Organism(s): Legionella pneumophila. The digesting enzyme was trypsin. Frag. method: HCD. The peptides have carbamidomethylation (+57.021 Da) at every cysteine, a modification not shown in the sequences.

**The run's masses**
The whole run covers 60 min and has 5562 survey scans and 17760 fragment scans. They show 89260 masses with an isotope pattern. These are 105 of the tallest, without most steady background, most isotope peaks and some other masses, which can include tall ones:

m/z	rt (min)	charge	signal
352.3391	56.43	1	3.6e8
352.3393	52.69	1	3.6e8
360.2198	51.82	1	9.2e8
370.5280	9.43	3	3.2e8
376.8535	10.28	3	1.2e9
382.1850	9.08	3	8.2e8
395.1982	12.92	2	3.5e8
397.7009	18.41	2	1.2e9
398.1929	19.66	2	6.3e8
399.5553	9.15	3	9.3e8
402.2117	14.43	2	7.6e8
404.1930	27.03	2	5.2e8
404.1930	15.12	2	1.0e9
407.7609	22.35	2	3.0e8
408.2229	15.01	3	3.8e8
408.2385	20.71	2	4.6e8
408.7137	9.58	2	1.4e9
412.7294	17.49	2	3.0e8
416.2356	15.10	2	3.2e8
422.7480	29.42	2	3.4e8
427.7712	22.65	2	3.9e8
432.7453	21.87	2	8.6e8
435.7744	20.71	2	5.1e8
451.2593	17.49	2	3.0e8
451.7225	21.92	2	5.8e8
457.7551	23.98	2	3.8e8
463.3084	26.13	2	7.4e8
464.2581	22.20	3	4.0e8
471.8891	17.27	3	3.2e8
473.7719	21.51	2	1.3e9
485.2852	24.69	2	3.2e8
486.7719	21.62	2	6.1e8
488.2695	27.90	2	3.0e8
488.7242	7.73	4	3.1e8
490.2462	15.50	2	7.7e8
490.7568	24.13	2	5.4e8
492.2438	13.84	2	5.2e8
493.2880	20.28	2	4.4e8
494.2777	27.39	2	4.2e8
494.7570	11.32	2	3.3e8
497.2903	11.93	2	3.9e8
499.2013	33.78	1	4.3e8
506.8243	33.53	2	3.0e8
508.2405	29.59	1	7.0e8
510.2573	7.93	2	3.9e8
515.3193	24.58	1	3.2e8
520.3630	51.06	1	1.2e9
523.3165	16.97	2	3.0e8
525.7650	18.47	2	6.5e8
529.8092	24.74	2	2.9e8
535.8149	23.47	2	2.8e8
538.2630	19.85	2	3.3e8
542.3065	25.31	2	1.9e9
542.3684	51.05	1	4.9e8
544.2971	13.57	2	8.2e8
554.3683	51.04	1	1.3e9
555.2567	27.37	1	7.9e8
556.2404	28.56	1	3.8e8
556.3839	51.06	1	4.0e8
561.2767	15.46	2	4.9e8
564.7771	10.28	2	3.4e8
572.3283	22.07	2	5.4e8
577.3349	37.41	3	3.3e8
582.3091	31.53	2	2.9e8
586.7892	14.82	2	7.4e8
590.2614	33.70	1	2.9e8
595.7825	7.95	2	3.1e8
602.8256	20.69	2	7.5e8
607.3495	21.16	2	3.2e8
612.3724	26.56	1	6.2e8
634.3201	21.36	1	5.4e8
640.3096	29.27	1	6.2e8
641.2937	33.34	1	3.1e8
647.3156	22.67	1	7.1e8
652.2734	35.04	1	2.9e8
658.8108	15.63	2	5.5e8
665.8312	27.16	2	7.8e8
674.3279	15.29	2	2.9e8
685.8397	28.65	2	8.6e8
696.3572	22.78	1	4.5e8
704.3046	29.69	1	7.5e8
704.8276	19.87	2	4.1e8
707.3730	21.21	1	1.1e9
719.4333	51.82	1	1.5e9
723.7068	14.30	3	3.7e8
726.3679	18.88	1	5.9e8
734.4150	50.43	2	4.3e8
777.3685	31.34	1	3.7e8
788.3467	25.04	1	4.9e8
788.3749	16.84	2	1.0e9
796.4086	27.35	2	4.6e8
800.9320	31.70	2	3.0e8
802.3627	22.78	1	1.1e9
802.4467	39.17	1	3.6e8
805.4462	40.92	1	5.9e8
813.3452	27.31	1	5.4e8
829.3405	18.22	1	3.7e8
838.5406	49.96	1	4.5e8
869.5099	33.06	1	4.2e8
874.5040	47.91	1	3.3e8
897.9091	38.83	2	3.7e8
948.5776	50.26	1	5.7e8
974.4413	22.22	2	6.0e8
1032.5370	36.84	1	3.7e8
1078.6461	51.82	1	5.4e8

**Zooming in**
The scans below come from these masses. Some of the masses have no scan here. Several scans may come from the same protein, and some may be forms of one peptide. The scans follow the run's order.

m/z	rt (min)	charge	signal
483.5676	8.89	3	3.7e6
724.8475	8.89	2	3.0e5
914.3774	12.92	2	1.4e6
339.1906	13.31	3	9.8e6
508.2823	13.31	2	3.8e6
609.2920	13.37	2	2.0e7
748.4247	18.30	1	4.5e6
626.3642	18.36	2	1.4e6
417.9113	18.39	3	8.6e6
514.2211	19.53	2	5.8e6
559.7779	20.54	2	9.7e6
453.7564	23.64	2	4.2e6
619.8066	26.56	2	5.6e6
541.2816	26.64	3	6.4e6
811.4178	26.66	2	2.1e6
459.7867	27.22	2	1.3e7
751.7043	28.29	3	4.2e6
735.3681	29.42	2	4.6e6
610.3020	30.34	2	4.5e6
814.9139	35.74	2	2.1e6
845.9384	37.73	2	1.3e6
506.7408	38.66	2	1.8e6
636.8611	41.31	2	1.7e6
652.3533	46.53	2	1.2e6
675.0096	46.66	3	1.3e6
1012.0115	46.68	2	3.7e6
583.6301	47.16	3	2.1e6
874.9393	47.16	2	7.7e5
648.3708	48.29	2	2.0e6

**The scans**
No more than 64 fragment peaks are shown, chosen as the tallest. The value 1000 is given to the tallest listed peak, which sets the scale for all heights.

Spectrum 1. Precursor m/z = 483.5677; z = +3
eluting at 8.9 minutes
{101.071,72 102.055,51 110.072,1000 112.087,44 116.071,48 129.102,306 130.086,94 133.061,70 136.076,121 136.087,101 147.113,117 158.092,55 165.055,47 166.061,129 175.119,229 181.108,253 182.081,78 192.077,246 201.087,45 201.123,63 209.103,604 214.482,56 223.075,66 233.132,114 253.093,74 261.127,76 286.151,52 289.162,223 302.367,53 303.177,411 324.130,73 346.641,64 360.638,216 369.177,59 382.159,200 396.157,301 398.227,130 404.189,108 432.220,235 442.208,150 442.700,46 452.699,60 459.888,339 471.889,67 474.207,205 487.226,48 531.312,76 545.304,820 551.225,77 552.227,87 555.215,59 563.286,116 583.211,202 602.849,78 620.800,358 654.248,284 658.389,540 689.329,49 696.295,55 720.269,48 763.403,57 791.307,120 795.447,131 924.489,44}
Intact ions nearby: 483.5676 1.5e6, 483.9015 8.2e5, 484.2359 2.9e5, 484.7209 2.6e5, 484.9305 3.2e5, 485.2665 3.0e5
Fragment annotation:
imm(Q) 101.071
imm(E) 102.055
imm(H) 110.072
imm(R-NH3) 112.087
y(1)-NH3 158.092
y(1) 175.119
a(2) 181.108
b(2) 209.103
HD internal 253.093
y(2)-NH3 286.151
y(2) 303.177
b(3) 324.130
b(7)++ 396.157
y(6)++ 398.227
y(3) 432.220
b(8)++ 452.699
y(11)+++ 459.888
y(4) 545.304
y(9)++ 563.286
y(10)++ 620.800
b(6) 654.248
y(5) 658.389
y(11)++ 689.329
b(7) 791.307
y(6) 795.447
y(7) 924.489
Peptide call: AHDSNEHIIEQR (0.99)
From: DUF1574 domain-containing protein (C3928_04640, A0A2S6F1M0)

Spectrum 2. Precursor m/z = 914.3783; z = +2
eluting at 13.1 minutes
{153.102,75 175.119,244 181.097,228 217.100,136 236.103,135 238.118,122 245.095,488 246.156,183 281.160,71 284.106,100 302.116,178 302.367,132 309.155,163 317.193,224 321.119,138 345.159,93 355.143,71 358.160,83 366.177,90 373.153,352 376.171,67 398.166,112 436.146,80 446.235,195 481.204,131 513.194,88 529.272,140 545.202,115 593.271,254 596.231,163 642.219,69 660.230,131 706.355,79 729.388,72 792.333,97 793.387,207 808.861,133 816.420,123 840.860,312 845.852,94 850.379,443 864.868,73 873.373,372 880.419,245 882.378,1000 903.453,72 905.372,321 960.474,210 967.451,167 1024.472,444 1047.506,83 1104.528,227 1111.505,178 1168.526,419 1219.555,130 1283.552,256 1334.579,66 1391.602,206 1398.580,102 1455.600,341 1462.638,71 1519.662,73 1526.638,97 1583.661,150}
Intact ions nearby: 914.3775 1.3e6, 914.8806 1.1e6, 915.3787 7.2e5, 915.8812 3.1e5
Fragment annotation:
y(1) 175.119
b(2)-CH4SO 181.097
a(2) 217.100
b(3)-CH4SO 238.118
b(2) 245.095
y(2) 246.156
b(3)-H2O 284.106
b(3) 302.116
b(4)-CH4SO 309.155
y(3) 317.193
a(4) 345.159
b(4)-H2O 355.143
b(5)-CH4SO 366.177
b(4) 373.153
PGAGD internal 398.166
y(4) 446.235
b(6)-CH4SO 481.204
PGAGDD internal 513.194
y(5)-CH4SO 529.272
b(6) 545.202
y(5) 593.271
b(7)-CH4SO 596.231
b(7)-H2O 642.219
b(7) 660.230
y(6) 706.355
y(7)-CH4SO 729.388
y(17)++ 792.333
y(7) 793.387
y(18)-CH4SO++ 808.861
y(8)-CH4SO 816.420
y(18)++ 840.860
y(8) 880.419
prec-CH4SO++ 882.378
y(9)-CH4SO 903.453
prec-H2O++ 905.372
y(10)-CH4SO 960.474
y(9) 967.451
y(10) 1024.472
y(11)-CH4SO 1047.506
y(12)-CH4SO 1104.528
y(11) 1111.505
y(12) 1168.526
y(13)-CH4SO 1219.555
y(13) 1283.552
y(14)-CH4SO 1334.579
y(15)-CH4SO 1391.602
y(14) 1398.580
y(15) 1455.600
y(16)-CH4SO 1462.638
y(17)-CH4SO 1519.662
y(16) 1526.638
y(17) 1583.661
Peptide call: M[Oxidation]PGAGDDGSGSSSIM[Oxidation]EAAR (0.99)
From: M20/M25/M40 family metallo-hydrolase (JBJ86_04230, A0AAN5PGI4)

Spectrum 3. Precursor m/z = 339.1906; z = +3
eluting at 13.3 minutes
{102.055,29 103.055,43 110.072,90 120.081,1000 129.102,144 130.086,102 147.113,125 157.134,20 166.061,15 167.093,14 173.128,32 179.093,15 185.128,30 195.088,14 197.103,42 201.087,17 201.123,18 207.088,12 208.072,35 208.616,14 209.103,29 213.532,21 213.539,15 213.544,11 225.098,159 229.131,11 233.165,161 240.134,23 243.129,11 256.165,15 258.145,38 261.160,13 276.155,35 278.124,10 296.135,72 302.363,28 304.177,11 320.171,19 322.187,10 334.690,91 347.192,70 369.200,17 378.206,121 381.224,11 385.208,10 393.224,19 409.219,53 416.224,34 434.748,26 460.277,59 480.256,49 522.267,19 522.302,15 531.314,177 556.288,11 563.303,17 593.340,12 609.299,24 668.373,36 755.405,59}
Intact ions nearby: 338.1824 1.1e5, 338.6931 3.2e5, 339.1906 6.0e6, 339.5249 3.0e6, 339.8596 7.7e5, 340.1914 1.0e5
Fragment annotation:
imm(E) 102.055
imm(H) 110.072
imm(F) 120.081
y(1)-H2O 129.102
y(1)-NH3 130.086
y(1) 147.113
AL-CO internal 157.134
IS-CO internal 173.128
AL internal 185.128
SH-CO internal 197.103
AE internal 201.087
IS internal 201.123
SH-H2O internal 207.088
HA internal 209.103
SH internal 225.098
a(2) 233.165
b(4)++ 243.129
ALA internal 256.165
y(2)-H2O 258.145
b(2) 261.160
y(2) 276.155
SHA-H2O internal 278.124
SHA internal 296.135
HAL internal 322.187
y(6)++ 334.690
y(3) 347.192
y(7)-H2O++ 369.200
y(7)++ 378.206
ALAE internal 385.208
HALA internal 393.224
ISHA internal 409.219
y(8)++ 434.748
y(4) 460.277
y(5) 531.314
b(5) 556.288
y(6) 668.373
y(7) 755.405
Peptide call: FISHALAEK (0.99)
From: Adenylate cyclase (ladC, Q8RNM6)

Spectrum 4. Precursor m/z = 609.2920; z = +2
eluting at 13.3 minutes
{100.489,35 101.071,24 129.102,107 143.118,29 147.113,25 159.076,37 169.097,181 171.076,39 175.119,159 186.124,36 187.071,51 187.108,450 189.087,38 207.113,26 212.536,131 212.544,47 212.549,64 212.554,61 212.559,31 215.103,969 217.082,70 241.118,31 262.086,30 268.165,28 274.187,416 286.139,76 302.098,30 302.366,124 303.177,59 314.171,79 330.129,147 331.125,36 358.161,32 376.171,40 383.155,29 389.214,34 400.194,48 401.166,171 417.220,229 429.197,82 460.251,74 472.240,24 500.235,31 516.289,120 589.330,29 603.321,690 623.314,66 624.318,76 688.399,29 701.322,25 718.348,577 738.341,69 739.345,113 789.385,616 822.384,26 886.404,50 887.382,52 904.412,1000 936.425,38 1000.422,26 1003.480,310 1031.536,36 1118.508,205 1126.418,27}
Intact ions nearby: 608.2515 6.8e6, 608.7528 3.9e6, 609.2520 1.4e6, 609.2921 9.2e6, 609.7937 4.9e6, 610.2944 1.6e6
Fragment annotation:
imm(Q) 101.071
DA-CO internal 159.076
y(1) 175.119
DA internal 187.071
a(2) 187.108
b(2) 215.103
VDA internal 286.139
DAD internal 302.098
y(2) 303.177
b(3) 314.171
DVD internal 330.129
y(3)-NH3 400.194
DVDA internal 401.166
y(3) 417.220
b(4) 429.197
a(5) 472.240
b(5) 500.235
y(4) 516.289
y(5) 603.321
y(6)-NH3 701.322
y(6) 718.348
y(7) 789.385
y(8)-H2O 886.404
y(8)-NH3 887.382
y(8) 904.412
y(9) 1003.480
y(10) 1118.508
Peptide call: VDVDADSVNQR (0.99)
From: Adenylate cyclase (ladC, Q8RNM6)
Probably co-isolated: TDNM[Oxidation]DYADVR/2 at m/z 608.25, with b(2) 217.082, y(2) 274.187, b(3) 331.125, y(3) 389.214, y(4) 460.251, y(5) 623.314, y(6) 738.341

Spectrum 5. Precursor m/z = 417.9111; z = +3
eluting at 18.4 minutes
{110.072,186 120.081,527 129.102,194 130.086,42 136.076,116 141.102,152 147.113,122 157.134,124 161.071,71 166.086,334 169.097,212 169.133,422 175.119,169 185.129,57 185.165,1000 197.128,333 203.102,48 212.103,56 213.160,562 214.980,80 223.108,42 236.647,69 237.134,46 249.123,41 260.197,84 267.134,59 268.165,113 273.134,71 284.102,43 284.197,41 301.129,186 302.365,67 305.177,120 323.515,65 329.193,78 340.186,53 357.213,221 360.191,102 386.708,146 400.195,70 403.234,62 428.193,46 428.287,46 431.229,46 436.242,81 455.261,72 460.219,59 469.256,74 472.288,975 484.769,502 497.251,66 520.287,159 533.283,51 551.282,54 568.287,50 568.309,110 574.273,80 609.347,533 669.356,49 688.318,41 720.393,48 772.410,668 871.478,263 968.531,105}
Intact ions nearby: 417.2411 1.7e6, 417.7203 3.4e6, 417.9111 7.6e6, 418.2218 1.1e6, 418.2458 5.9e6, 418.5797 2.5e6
Fragment annotation:
imm(H) 110.072
imm(Y) 136.076
AP-CO internal 141.102
LA-CO internal 157.134
AP internal 169.097
PV-CO internal 169.133
y(1) 175.119
LA internal 185.129
a(2) 185.165
PV internal 197.128
b(2) 213.160
y(4)++ 236.647
APV internal 268.165
YH-CO internal 273.134
b(3) 284.197
YH internal 301.129
y(5)++ 305.177
y(8)+++ 323.515
PVY internal 360.191
y(6)++ 386.708
VYH internal 400.195
APVY internal 431.229
y(7)++ 436.242
y(4)-NH3 455.261
y(4) 472.288
y(8)++ 484.769
PVYH internal 497.251
y(9)++ 520.287
y(5) 609.347
y(6) 772.410
y(7) 871.478
y(8) 968.531
Peptide call: VLAPVYHPVTR (0.99)
From: DUF1574 domain-containing protein (C3928_04640, A0A2S6F1M0)

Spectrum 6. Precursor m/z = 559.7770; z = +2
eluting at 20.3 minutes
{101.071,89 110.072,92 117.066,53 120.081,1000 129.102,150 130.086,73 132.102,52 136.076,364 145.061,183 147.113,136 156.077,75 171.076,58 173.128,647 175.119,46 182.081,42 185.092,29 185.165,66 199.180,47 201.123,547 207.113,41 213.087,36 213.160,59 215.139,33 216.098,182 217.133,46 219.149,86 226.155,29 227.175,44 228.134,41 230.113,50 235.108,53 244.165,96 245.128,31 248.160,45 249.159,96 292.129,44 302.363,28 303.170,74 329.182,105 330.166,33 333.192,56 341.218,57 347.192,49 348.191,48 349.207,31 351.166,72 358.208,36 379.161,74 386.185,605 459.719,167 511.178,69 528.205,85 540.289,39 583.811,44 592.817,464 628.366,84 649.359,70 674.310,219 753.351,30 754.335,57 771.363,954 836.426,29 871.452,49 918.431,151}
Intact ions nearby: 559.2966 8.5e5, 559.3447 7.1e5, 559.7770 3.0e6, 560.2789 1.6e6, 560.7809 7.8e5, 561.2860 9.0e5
Fragment annotation:
imm(F) 120.081
y(1)-H2O 129.102
y(1)-NH3 130.086
y(1) 147.113
a(2) 173.128
PD-CO internal 185.092
b(2) 201.123
PD internal 213.087
FP-CO internal 217.133
y(2)-H2O 226.155
y(2) 244.165
FP internal 245.128
b(3) 348.191
y(3) 358.208
y(7)++ 386.185
y(8)++ 459.719
PDSNN internal 528.205
y(6) 674.310
y(7)-H2O 753.351
y(7)-NH3 754.335
y(7) 771.363
y(8) 918.431
Peptide call: SLFPDSNNPK (0.99)
From: Adenylate cyclase (ladC, Q8RNM6)

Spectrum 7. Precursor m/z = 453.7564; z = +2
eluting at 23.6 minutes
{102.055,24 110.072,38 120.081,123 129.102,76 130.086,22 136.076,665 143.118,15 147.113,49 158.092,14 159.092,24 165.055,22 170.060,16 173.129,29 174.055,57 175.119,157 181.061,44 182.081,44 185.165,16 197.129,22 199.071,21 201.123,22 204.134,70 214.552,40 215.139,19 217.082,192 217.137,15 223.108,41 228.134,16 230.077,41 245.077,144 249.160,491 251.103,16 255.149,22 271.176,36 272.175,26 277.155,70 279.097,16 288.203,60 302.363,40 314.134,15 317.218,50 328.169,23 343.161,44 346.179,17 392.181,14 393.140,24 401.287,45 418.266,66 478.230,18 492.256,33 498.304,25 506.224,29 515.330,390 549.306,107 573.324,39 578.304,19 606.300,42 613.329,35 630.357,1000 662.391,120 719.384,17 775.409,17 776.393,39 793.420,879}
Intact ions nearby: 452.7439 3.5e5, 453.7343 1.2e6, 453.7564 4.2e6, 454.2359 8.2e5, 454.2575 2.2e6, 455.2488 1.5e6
Fragment annotation:
imm(Y) 136.076
y(1)-NH3 158.092
y(1) 175.119
NL internal 228.134
DN internal 230.077
a(2) 249.160
YD-CO internal 251.103
y(2)-NH3 271.176
b(2) 277.155
YD internal 279.097
y(2) 288.203
DNL internal 343.161
b(3) 392.181
YDN internal 393.140
y(3) 401.287
a(4) 478.230
y(4)-NH3 498.304
b(4) 506.224
y(4) 515.330
y(5)-NH3 613.329
y(5) 630.357
y(6)-H2O 775.409
y(6)-NH3 776.393
y(6) 793.420
Peptide call: IYDNLIR (0.99)
From: Lpg1752 family Dot/Icm T4SS effector (JBK99_00920, A0AAN5Q1C3)

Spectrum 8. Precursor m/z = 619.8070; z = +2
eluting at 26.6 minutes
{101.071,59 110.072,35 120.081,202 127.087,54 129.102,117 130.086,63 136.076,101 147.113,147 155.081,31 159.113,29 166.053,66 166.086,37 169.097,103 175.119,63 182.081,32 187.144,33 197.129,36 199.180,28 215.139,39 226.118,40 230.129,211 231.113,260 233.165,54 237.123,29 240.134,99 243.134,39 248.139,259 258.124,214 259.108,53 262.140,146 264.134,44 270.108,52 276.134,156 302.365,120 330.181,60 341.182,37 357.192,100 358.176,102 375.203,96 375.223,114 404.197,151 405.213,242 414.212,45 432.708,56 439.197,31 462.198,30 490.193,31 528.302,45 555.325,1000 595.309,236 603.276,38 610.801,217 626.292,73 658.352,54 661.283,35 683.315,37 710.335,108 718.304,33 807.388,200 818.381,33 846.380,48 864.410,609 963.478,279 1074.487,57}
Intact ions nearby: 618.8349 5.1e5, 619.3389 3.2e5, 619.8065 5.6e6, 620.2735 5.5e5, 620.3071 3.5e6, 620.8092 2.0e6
Fragment annotation:
a(1) 101.071
imm(F) 120.081
GP-CO internal 127.087
y(1)-H2O 129.102
y(1)-NH3 130.086
imm(Y) 136.076
y(1) 147.113
GP internal 155.081
a(2) 248.139
b(2)-H2O 258.124
b(2)-NH3 259.108
y(2) 262.140
GPD internal 270.108
b(2) 276.134
b(3)-H2O 357.192
b(3)-NH3 358.176
b(3) 375.203
y(3) 375.223
y(7)++ 404.197
b(4)-H2O 414.212
y(8)++ 432.708
y(5) 595.309
prec-H2O++ 610.801
b(6)-H2O 626.292
PDGYLD internal 661.283
b(7)-H2O 683.315
y(6) 710.335
y(7) 807.388
b(8)-H2O 846.380
y(8) 864.410
y(9) 963.478
b(10)-H2O 1074.487
Peptide call: QFVGPDGYLDK (0.99)
From: DUF1574 domain-containing protein (C3928_04640, A0A2S6F1M0)

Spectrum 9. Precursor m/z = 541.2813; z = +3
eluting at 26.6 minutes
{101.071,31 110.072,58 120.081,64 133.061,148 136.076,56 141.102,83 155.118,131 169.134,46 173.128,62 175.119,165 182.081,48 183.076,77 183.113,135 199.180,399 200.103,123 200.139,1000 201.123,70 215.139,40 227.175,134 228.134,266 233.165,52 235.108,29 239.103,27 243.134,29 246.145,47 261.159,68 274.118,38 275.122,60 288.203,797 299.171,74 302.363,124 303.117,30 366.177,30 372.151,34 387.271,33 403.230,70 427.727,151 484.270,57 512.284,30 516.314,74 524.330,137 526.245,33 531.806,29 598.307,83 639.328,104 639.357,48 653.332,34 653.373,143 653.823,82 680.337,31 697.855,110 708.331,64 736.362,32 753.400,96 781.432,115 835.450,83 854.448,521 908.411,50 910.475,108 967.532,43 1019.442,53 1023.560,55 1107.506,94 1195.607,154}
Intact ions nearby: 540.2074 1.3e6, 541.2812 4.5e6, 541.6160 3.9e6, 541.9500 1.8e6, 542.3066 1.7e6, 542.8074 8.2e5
Fragment annotation:
imm(Q) 101.071
imm(H) 110.072
y(1) 175.119
AQ internal 200.103
a(2) 200.139
LE-CO internal 215.139
b(2) 228.134
LE internal 243.134
y(2) 288.203
b(3) 299.171
HLD internal 366.177
AQGD internal 372.151
y(3) 403.230
y(8)++ 512.284
y(4) 516.314
y(10)++ 598.307
y(11)-H2O++ 653.332
y(5) 653.373
y(11)-NH3++ 653.823
y(12)++ 697.855
y(6) 781.432
y(7) 910.475
y(8) 1023.560
y(10) 1195.607
Peptide call: NIAQGDLEQHLDIR (0.99)
From: Adenylate cyclase (ladC, Q8RNM6)

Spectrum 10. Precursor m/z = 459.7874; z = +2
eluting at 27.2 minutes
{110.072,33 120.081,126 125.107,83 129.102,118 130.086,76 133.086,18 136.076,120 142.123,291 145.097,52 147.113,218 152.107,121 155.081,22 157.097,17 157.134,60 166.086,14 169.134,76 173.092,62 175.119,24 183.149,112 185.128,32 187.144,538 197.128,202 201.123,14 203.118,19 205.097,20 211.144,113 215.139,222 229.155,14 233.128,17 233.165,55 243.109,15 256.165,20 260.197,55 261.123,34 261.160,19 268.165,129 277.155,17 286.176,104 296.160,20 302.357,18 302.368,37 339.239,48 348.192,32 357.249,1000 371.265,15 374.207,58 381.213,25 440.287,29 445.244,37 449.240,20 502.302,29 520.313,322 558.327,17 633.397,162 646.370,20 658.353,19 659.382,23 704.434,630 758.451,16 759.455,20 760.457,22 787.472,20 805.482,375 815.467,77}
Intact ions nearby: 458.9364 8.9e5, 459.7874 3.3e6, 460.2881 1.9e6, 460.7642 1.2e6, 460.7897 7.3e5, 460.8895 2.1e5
Fragment annotation:
y(1)-H2O 129.102
y(1)-NH3 130.086
imm(Y) 136.076
TA-CO internal 145.097
y(1) 147.113
TA-H2O internal 155.081
AL-CO internal 157.134
TA internal 173.092
PI-CO internal 183.149
AL internal 185.128
a(2) 187.144
b(2)-H2O 197.128
PI internal 211.144
b(2) 215.139
YP-CO internal 233.128
y(2) 260.197
YP internal 261.123
b(3)-H2O 268.165
LY internal 277.155
b(3) 286.176
y(3)-H2O 339.239
ALY internal 348.192
y(3) 357.249
LYP internal 374.207
ALYP internal 445.244
TALY internal 449.240
y(4)-H2O 502.302
y(4) 520.313
y(5) 633.397
b(6) 659.382
y(6) 704.434
y(7)-H2O 787.472
y(7) 805.482
Peptide call: LTALYPIK (0.99)
From: Adenylate cyclase (ladC, Q8RNM6)

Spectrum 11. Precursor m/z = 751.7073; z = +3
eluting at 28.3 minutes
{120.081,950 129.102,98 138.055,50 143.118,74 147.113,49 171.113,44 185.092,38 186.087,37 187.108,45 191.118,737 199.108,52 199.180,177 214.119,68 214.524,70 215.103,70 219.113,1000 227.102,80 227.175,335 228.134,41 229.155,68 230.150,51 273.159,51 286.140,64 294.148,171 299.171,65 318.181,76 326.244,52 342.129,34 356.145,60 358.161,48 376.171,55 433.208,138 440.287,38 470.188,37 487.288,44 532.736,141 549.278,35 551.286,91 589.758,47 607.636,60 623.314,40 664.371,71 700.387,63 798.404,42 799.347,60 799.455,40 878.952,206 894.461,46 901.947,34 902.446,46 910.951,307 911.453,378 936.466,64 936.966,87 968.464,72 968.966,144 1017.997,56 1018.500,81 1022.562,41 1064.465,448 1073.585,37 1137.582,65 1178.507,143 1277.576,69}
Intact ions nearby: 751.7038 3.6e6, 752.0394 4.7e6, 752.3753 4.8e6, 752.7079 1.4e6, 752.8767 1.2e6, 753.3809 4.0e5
Fragment annotation:
imm(F) 120.081
y(1)-H2O 129.102
AV-CO internal 143.118
y(1) 147.113
AV internal 171.113
VD-CO internal 187.108
a(2) 191.118
PE-CO internal 199.108
VD internal 215.103
b(2) 219.113
PE internal 227.102
y(2)-CH4SO 230.150
AVD internal 286.140
y(2) 294.148
b(3) 318.181
DPE internal 342.129
PEE internal 356.145
b(4) 433.208
PEEN internal 470.188
y(5)-CH4SO 487.288
y(5) 551.286
y(6) 664.371
y(16)-CH4SO++ 878.952
y(8) 894.461
y(16)-H2O++ 901.947
y(16)-NH3++ 902.446
y(16)++ 910.951
y(16)++ M+1 911.453
y(17)-CH4SO++ 936.466
y(17)-CH4SO++ M+1 936.966
y(17)++ 968.464
y(17)++ M+1 968.966
y(18)++ 1017.997
y(18)++ M+1 1018.500
y(9) 1022.562
y(10)-CH4SO 1073.585
y(10) 1137.582
Peptide call: FAVDPEENTIDKTELGTVM[Oxidation]K (0.99)
From: Adenylate cyclase (ladC, Q8RNM6)

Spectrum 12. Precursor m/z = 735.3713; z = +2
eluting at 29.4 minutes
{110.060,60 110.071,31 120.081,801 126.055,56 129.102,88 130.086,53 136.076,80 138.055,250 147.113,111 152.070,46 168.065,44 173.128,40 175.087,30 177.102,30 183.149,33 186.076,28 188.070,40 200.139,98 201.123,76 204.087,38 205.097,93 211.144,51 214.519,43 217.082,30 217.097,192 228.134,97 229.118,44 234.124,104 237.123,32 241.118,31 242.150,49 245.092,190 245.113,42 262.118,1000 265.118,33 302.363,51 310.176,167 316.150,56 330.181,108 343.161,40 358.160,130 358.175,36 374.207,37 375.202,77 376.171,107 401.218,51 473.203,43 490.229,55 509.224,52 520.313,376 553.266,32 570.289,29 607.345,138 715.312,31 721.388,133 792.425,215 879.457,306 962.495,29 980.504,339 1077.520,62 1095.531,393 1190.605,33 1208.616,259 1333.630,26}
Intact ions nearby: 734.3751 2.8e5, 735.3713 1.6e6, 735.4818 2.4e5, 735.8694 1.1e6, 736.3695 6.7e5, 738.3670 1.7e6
Fragment annotation:
imm(F) 120.081
y(1)-H2O 129.102
y(1)-NH3 130.086
imm(Y) 136.076
y(1) 147.113
PL-CO internal 183.149
NL-CO internal 200.139
LD-CO internal 201.123
PL internal 211.144
DT internal 217.082
NL internal 228.134
LD internal 229.118
a(2) 234.124
b(2)-NH3 245.092
b(2) 262.118
y(2) 310.176
NLD internal 343.161
b(3)-NH3 358.175
PLY internal 374.207
b(3) 375.202
b(4)-NH3 473.203
b(4) 490.229
y(4) 520.313
y(5) 607.345
y(6) 721.388
y(7) 792.425
y(8) 879.457
y(9)-H2O 962.495
y(9) 980.504
y(10)-H2O 1077.520
y(10) 1095.531
y(11)-H2O 1190.605
y(11) 1208.616
Peptide call: FNLDTSANSPLYK (0.99)
From: Adenylate cyclase (ladC, Q8RNM6)

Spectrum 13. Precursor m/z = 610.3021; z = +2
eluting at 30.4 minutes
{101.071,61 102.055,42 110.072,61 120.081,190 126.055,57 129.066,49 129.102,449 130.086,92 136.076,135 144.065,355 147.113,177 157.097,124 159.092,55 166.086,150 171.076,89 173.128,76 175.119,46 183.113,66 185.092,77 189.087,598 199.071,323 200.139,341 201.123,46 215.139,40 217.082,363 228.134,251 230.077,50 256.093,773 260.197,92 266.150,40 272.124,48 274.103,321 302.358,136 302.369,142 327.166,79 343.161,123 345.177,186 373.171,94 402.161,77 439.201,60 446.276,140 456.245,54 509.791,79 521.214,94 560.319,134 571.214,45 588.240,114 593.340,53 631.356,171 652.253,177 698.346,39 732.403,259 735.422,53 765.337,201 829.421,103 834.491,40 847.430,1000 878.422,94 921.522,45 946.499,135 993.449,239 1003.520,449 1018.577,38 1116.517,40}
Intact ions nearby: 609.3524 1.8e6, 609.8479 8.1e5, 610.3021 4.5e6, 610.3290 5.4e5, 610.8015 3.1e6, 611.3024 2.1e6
Fragment annotation:
y(1)-H2O 129.102
y(1)-NH3 130.086
y(1) 147.113
GV internal 157.097
imm(W) 159.092
a(2) 189.087
b(2)-H2O 199.071
b(2) 217.082
b(3)-H2O 256.093
y(2) 260.197
GVD internal 272.124
b(3) 274.103
a(4) 345.177
b(4) 373.171
DTAN internal 402.161
y(3) 446.276
y(4) 560.319
y(5) 631.356
y(6) 732.403
y(7)-H2O 829.421
y(7) 847.430
y(8) 946.499
y(9) 1003.520
Peptide call: DTGVDTANWLK (0.99)
From: M20/M25/M40 family metallo-hydrolase (JBJ86_04230, A0AAN5PGI4)
Probably co-isolated: NLDIIMGCER/2 at m/z 610.79, with y(1) 175.119, b(2) 228.134, b(3) 343.161, b(4) 456.245, y(4) 521.214, y(5) 652.253, y(6) 765.337, y(7) 878.422, y(8) 993.449

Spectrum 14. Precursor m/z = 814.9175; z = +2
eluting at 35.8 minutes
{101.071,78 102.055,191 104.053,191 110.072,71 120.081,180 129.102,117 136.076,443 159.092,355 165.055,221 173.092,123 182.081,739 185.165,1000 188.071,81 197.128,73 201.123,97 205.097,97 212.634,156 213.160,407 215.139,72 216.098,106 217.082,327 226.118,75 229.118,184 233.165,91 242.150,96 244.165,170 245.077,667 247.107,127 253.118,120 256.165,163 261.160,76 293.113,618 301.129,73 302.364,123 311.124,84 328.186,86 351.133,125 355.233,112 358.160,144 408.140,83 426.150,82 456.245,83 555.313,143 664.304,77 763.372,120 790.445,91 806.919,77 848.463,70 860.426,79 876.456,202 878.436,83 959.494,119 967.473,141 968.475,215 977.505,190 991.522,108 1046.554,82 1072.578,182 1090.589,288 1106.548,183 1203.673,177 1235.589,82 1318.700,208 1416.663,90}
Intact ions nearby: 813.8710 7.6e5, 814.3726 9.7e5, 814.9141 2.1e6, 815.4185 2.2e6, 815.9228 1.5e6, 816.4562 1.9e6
Fragment annotation:
imm(E) 102.055
imm(H) 110.072
imm(Y) 136.076
y(1) 182.081
a(2) 185.165
IT-H2O internal 197.128
ID-CO internal 201.123
b(2) 213.160
IT internal 215.139
DE-CO internal 217.082
ID internal 229.118
DE internal 245.077
y(2)-H2O 293.113
y(2) 311.124
b(3) 328.186
IDE internal 358.160
y(3)-H2O 408.140
y(3) 426.150
b(7) 763.372
a(8) 848.463
b(8) 876.456
b(9)-H2O 959.494
b(9) 977.505
b(10)-H2O 1072.578
b(10) 1090.589
b(11) 1203.673
b(12) 1318.700
y(12) 1416.663
Peptide call: LVDNSPHITIIDEY (0.90)
From: ABC transporter permease (C3928_04950, A0A2S6F1T0)

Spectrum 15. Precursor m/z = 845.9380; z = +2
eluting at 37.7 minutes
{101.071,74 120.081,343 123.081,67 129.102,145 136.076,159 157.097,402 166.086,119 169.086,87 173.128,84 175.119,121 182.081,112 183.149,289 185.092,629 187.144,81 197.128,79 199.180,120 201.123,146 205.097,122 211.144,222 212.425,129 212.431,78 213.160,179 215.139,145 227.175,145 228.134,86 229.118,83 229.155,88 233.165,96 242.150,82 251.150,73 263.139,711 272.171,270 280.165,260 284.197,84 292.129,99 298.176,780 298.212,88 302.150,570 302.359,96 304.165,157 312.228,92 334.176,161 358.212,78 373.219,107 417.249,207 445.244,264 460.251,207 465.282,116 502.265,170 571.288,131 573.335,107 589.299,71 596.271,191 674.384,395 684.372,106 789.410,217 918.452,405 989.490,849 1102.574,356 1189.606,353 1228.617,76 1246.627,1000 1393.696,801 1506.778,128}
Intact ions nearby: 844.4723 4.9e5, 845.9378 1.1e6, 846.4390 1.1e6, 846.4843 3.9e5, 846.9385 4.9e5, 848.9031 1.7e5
Fragment annotation:
imm(F) 120.081
a(2) 157.097
SL-CO internal 173.128
y(1) 175.119
PI-CO internal 183.149
b(2) 185.092
TI-CO internal 187.144
TI-H2O internal 197.128
SL internal 201.123
FG internal 205.097
PI internal 211.144
TI internal 215.139
y(2) 272.171
b(3)-H2O 280.165
FGS internal 292.129
b(3) 298.176
PIF internal 358.212
y(3) 373.219
a(4) 417.249
b(4) 445.244
y(4) 460.251
b(5) 502.265
b(6)-H2O 571.288
y(5) 573.335
b(6) 589.299
y(6) 674.384
b(7)-H2O 684.372
y(7) 789.410
y(8) 918.452
y(9) 989.490
y(10) 1102.574
y(11) 1189.606
y(12)-H2O 1228.617
y(12) 1246.627
y(13) 1393.696
y(14) 1506.778
Peptide call: SPIFGSLAEDTISTPR (0.99)
From: DUF1574 domain-containing protein (C3928_04640, A0A2S6F1M0)

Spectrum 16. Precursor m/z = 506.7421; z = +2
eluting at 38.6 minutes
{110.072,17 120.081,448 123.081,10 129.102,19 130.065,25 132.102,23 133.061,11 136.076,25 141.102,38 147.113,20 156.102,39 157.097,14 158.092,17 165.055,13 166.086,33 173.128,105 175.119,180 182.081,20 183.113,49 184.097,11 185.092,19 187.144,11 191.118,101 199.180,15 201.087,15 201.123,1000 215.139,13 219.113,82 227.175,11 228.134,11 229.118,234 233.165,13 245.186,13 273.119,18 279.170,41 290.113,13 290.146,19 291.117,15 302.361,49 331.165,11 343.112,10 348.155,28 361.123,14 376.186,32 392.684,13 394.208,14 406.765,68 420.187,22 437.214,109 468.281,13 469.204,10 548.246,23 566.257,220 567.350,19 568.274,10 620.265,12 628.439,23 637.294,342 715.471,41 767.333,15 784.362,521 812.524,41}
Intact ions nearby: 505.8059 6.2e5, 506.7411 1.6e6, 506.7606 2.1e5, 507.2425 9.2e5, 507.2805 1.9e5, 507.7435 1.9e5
Fragment annotation:
imm(F) 120.081
y(1)-NH3 158.092
y(1) 175.119
FA-CO internal 191.118
AE internal 201.087
a(2) 201.123
FA internal 219.113
b(2) 229.118
y(2)-NH3 273.119
y(2) 290.146
FAE internal 348.155
b(3) 376.186
y(6)++ 392.684
y(3)-NH3 420.187
y(3) 437.214
y(4)-H2O 548.246
y(4) 566.257
y(5)-NH3 620.265
y(5) 637.294
y(6)-NH3 767.333
y(6) 784.362
Peptide call: DIFAEFDR (0.99)
From: Uncharacterized protein (O6C86_10915, A0AAP3HEQ6)

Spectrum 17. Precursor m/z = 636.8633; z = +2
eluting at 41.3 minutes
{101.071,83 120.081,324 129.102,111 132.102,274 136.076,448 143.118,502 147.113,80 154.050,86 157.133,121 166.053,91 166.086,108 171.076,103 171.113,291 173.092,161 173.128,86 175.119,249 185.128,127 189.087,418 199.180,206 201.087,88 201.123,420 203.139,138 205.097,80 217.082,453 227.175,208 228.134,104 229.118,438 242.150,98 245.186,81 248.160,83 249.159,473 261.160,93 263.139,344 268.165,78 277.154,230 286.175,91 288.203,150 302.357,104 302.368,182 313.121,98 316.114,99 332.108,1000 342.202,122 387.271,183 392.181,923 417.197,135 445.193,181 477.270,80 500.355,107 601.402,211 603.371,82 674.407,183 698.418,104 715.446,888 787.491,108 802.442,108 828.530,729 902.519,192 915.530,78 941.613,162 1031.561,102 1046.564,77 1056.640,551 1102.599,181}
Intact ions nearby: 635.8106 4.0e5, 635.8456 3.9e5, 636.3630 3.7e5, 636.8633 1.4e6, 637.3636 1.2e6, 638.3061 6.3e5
Fragment annotation:
y(1) 175.119
a(2) 189.087
b(2) 217.082
y(2) 288.203
b(3) 332.108
DLL internal 342.202
y(3) 387.271
a(4) 417.197
b(4) 445.193
y(4) 500.355
y(5) 601.402
y(6)-NH3 698.418
y(6) 715.446
y(7) 828.530
y(8) 941.613
y(9) 1056.640
Peptide call: SEDLLNTLVIR (0.99)
From: ABC transporter permease (C3928_04950, A0A2S6F1T0)

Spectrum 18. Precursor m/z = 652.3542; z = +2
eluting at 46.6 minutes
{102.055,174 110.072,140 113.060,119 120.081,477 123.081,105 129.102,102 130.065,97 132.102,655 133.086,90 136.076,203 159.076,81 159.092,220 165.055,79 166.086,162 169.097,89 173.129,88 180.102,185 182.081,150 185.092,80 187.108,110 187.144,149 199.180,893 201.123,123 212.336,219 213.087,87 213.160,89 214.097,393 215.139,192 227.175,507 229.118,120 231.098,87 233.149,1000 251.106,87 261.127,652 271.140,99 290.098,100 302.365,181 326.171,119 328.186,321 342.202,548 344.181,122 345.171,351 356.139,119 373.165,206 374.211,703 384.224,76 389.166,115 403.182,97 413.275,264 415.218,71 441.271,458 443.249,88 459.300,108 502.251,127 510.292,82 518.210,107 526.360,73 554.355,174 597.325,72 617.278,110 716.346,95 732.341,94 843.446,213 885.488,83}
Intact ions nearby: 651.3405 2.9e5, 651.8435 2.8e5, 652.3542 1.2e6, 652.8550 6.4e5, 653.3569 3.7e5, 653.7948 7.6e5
Fragment annotation:
imm(E) 102.055
y(1) 132.102
a(2) 199.180
y(2)-H2O 215.139
b(2) 227.175
y(2) 233.149
SSD internal 290.098
IDV internal 328.186
b(3) 342.202
y(3)-H2O 344.181
SSDV internal 389.166
LSSD internal 403.182
a(4) 413.275
DVLS internal 415.218
b(4) 441.271
y(4)-H2O 443.249
a(5) 526.360
b(5) 554.355
y(7)-H2O 732.341
b(8) 843.446
Peptide call: IIDVLSSDVETL (0.99)
From: M20/M25/M40 family metallo-hydrolase (JBJ86_04230, A0AAN5PGI4)

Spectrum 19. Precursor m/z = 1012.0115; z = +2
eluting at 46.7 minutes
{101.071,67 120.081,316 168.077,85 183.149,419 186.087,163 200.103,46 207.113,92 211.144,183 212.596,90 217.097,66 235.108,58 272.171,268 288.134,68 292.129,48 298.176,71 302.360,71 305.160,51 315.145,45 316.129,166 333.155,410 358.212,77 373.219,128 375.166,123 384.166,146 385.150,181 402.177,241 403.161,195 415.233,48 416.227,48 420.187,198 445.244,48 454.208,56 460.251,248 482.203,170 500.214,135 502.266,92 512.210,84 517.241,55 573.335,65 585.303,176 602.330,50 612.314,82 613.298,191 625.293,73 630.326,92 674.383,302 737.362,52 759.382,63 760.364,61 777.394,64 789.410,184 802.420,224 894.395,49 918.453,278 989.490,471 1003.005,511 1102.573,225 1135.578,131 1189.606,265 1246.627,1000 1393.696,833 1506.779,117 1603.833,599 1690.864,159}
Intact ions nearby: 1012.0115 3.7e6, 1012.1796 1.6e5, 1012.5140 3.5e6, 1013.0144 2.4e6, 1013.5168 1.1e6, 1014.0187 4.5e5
Against scan 15, this peptide measures about 332.15 Da heavier. Shared peaks include that scan's y(7), y(8), y(9), y(10), y(11), y(12), y(13) and y(14). Shifted by that mass: scan 15's b(2) to 517.241 (b(5) here), b(3) to 630.326 (b(6) here), b(4) to 777.394 (b(7) here).
Fragment annotation:
a(1) 101.071
imm(F) 120.081
b(2)-H2O 168.077
PI-CO internal 183.149
b(2) 186.087
FS-CO internal 207.113
PI internal 211.144
FS-H2O internal 217.097
FS internal 235.108
y(2) 272.171
GFS internal 292.129
SPI internal 298.176
a(3) 305.160
b(3)-H2O 315.145
b(3)-NH3 316.129
b(3) 333.155
PIF internal 358.212
y(3) 373.219
b(4)-H2O 402.177
b(4)-NH3 403.161
PIFG internal 415.233
b(4) 420.187
FSPI internal 445.244
y(4) 460.251
b(5)-NH3 500.214
PIFGS internal 502.266
b(5) 517.241
y(5) 573.335
a(6) 602.330
b(6)-H2O 612.314
b(6)-NH3 613.298
b(6) 630.326
y(6) 674.383
b(7)-H2O 759.382
b(7)-NH3 760.364
b(7) 777.394
y(7) 789.410
y(15)++ 802.420
y(8) 918.453
y(9) 989.490
prec-H2O++ 1003.005
y(10) 1102.573
y(11) 1189.606
y(12) 1246.627
y(13) 1393.696
y(14) 1506.779
y(15) 1603.833
y(16) 1690.864
Peptide call: QGFSPIFGSLAEDTISTPR (0.99)
From: DUF1574 domain-containing protein (C3928_04640, A0A2S6F1M0)

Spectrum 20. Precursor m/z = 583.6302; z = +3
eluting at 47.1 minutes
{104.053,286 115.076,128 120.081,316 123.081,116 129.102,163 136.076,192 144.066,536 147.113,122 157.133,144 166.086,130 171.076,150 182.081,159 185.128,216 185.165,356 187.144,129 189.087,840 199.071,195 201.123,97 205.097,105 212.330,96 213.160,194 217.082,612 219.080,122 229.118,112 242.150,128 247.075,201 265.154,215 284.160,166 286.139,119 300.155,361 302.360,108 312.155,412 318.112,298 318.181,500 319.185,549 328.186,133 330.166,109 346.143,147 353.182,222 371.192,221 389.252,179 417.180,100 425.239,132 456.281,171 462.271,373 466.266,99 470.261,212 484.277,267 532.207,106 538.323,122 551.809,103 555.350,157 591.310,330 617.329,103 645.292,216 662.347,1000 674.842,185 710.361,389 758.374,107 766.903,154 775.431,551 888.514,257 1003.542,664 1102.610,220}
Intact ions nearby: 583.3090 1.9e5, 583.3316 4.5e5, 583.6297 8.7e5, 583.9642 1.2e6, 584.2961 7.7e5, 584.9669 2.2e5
Fragment annotation:
imm(M) 104.053
y(1)-H2O 129.102
y(1) 147.113
IA-CO internal 157.133
IA internal 185.128
a(2) 189.087
b(2)-H2O 199.071
DL-CO internal 201.123
b(2) 217.082
DM-CO internal 219.080
DL internal 229.118
DM internal 247.075
IAD internal 300.155
b(3)-H2O 312.155
ADM internal 318.112
VDL internal 328.186
b(3) 330.166
DMV internal 346.143
y(3) 389.252
ADMV internal 417.180
y(10)++ 551.809
y(5) 591.310
y(11)++ 617.329
y(6) 662.347
y(12)++ 674.842
y(13)++ 710.361
y(14)++ 766.903
y(7) 775.431
y(8) 888.514
y(9) 1003.542
y(10) 1102.610
Peptide call: DTIADMVDLIASDNKK (0.99)
From: Uncharacterized protein (O6C86_10915, A0AAP3HEQ6)

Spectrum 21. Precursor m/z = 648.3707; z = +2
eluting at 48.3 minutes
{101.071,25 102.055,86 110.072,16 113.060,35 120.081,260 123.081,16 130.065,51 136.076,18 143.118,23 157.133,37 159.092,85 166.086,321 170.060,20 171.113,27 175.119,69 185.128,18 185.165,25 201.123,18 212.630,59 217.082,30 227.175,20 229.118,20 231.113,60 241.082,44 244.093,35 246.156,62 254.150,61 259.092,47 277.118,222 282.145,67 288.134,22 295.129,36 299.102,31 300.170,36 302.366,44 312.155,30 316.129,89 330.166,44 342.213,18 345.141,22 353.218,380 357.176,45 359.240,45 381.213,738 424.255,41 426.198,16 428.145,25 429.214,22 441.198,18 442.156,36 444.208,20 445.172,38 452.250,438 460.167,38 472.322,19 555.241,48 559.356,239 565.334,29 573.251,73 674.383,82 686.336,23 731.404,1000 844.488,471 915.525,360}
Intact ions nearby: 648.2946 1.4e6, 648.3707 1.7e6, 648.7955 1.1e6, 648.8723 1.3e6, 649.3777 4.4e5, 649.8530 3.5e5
Fragment annotation:
imm(Q) 101.071
GI-CO internal 143.118
AI-CO internal 157.133
GI internal 171.113
y(1) 175.119
AI internal 185.128
SI internal 201.123
II internal 227.175
y(2) 246.156
a(3) 254.150
b(3) 282.145
y(3)-NH3 342.213
a(4) 353.218
AIGD internal 357.176
y(3) 359.240
b(4) 381.213
a(5) 424.255
b(5) 452.250
y(4) 472.322
y(5) 559.356
b(6) 565.334
y(6) 674.383
y(7) 731.404
y(8) 844.488
y(9) 915.525
Peptide call: [Gln->pyro-Glu]-QGIVAIGDSIIAR (0.99)
From: DUF1574 domain-containing protein (C3928_04640, A0A2S6F1M0)

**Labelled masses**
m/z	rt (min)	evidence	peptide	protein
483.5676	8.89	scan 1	AHDSNEHIIEQR	DUF1574 domain-containing protein (A0A2S6F1M0)
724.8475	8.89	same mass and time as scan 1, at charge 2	AHDSNEHIIEQR	DUF1574 domain-containing protein (A0A2S6F1M0)
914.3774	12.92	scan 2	M[Oxidation]PGAGDDGSGSSSIM[Oxidation]EAAR	M20/M25/M40 family metallo-hydrolase (A0AAN5PGI4)
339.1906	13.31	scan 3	FISHALAEK	ladC
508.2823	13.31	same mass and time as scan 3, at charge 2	FISHALAEK	ladC
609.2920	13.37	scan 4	VDVDADSVNQR	ladC
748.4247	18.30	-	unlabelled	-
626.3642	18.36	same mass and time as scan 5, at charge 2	VLAPVYHPVTR	DUF1574 domain-containing protein (A0A2S6F1M0)
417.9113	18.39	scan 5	VLAPVYHPVTR	DUF1574 domain-containing protein (A0A2S6F1M0)
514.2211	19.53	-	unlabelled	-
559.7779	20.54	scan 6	SLFPDSNNPK	ladC
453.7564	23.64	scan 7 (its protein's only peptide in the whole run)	IYDNLIR	Lpg1752 family Dot/Icm T4SS effector (A0AAN5Q1C3) (rests on one peptide)
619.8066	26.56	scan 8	QFVGPDGYLDK	DUF1574 domain-containing protein (A0A2S6F1M0)
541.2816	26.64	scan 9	NIAQGDLEQHLDIR	ladC
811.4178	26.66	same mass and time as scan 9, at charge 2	NIAQGDLEQHLDIR	ladC
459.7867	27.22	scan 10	LTALYPIK	ladC
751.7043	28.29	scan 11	FAVDPEENTIDKTELGTVM[Oxidation]K	ladC
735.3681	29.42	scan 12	FNLDTSANSPLYK	ladC
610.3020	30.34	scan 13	DTGVDTANWLK	M20/M25/M40 family metallo-hydrolase (A0AAN5PGI4)
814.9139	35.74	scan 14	LVDNSPHITIIDEY	ABC transporter permease (A0A2S6F1T0)
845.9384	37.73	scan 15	SPIFGSLAEDTISTPR	DUF1574 domain-containing protein (A0A2S6F1M0)
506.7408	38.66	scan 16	DIFAEFDR	Uncharacterized protein (A0AAP3HEQ6)
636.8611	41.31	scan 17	SEDLLNTLVIR	ABC transporter permease (A0A2S6F1T0)
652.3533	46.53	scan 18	IIDVLSSDVETL	M20/M25/M40 family metallo-hydrolase (A0AAN5PGI4)
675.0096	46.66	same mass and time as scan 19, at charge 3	QGFSPIFGSLAEDTISTPR	DUF1574 domain-containing protein (A0A2S6F1M0)
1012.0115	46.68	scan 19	QGFSPIFGSLAEDTISTPR	DUF1574 domain-containing protein (A0A2S6F1M0)
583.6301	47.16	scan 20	DTIADMVDLIASDNKK	Uncharacterized protein (A0AAP3HEQ6)
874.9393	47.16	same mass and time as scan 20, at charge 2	DTIADMVDLIASDNKK	Uncharacterized protein (A0AAP3HEQ6)
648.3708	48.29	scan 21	[Gln->pyro-Glu]-QGIVAIGDSIIAR	DUF1574 domain-containing protein (A0A2S6F1M0)

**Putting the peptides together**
- Scans 1, 5, 8, 15, 19 and 21: 6 peptides of DUF1574 domain-containing protein (C3928_04640, A0A2S6F1M0). These scans cover residues 65-77, 143-154, 228-246, 286-296 and 364-374 of its 388 residues.
- Scans 2, 13 and 18: 3 peptides of M20/M25/M40 family metallo-hydrolase (JBJ86_04230, A0AAN5PGI4). These scans cover residues 78-89, 180-190 and 246-264 of its 422 residues.
- Scans 3, 4, 6, 9, 10, 11 and 12: 7 peptides of Adenylate cyclase (ladC, Q8RNM6). These scans cover residues 61-73, 98-107, 111-130, 161-168, 180-190, 233-246 and 278-286 of its 483 residues.
- Scans 14 and 17: 2 peptides of ABC transporter permease (C3928_04950, A0A2S6F1T0). These scans cover residues 51-64 and 268-278 of its 416 residues.
- Scans 16 and 20: 2 peptides of Uncharacterized protein (O6C86_10915, A0AAP3HEQ6). These scans cover residues 114-121 and 223-238 of its 347 residues.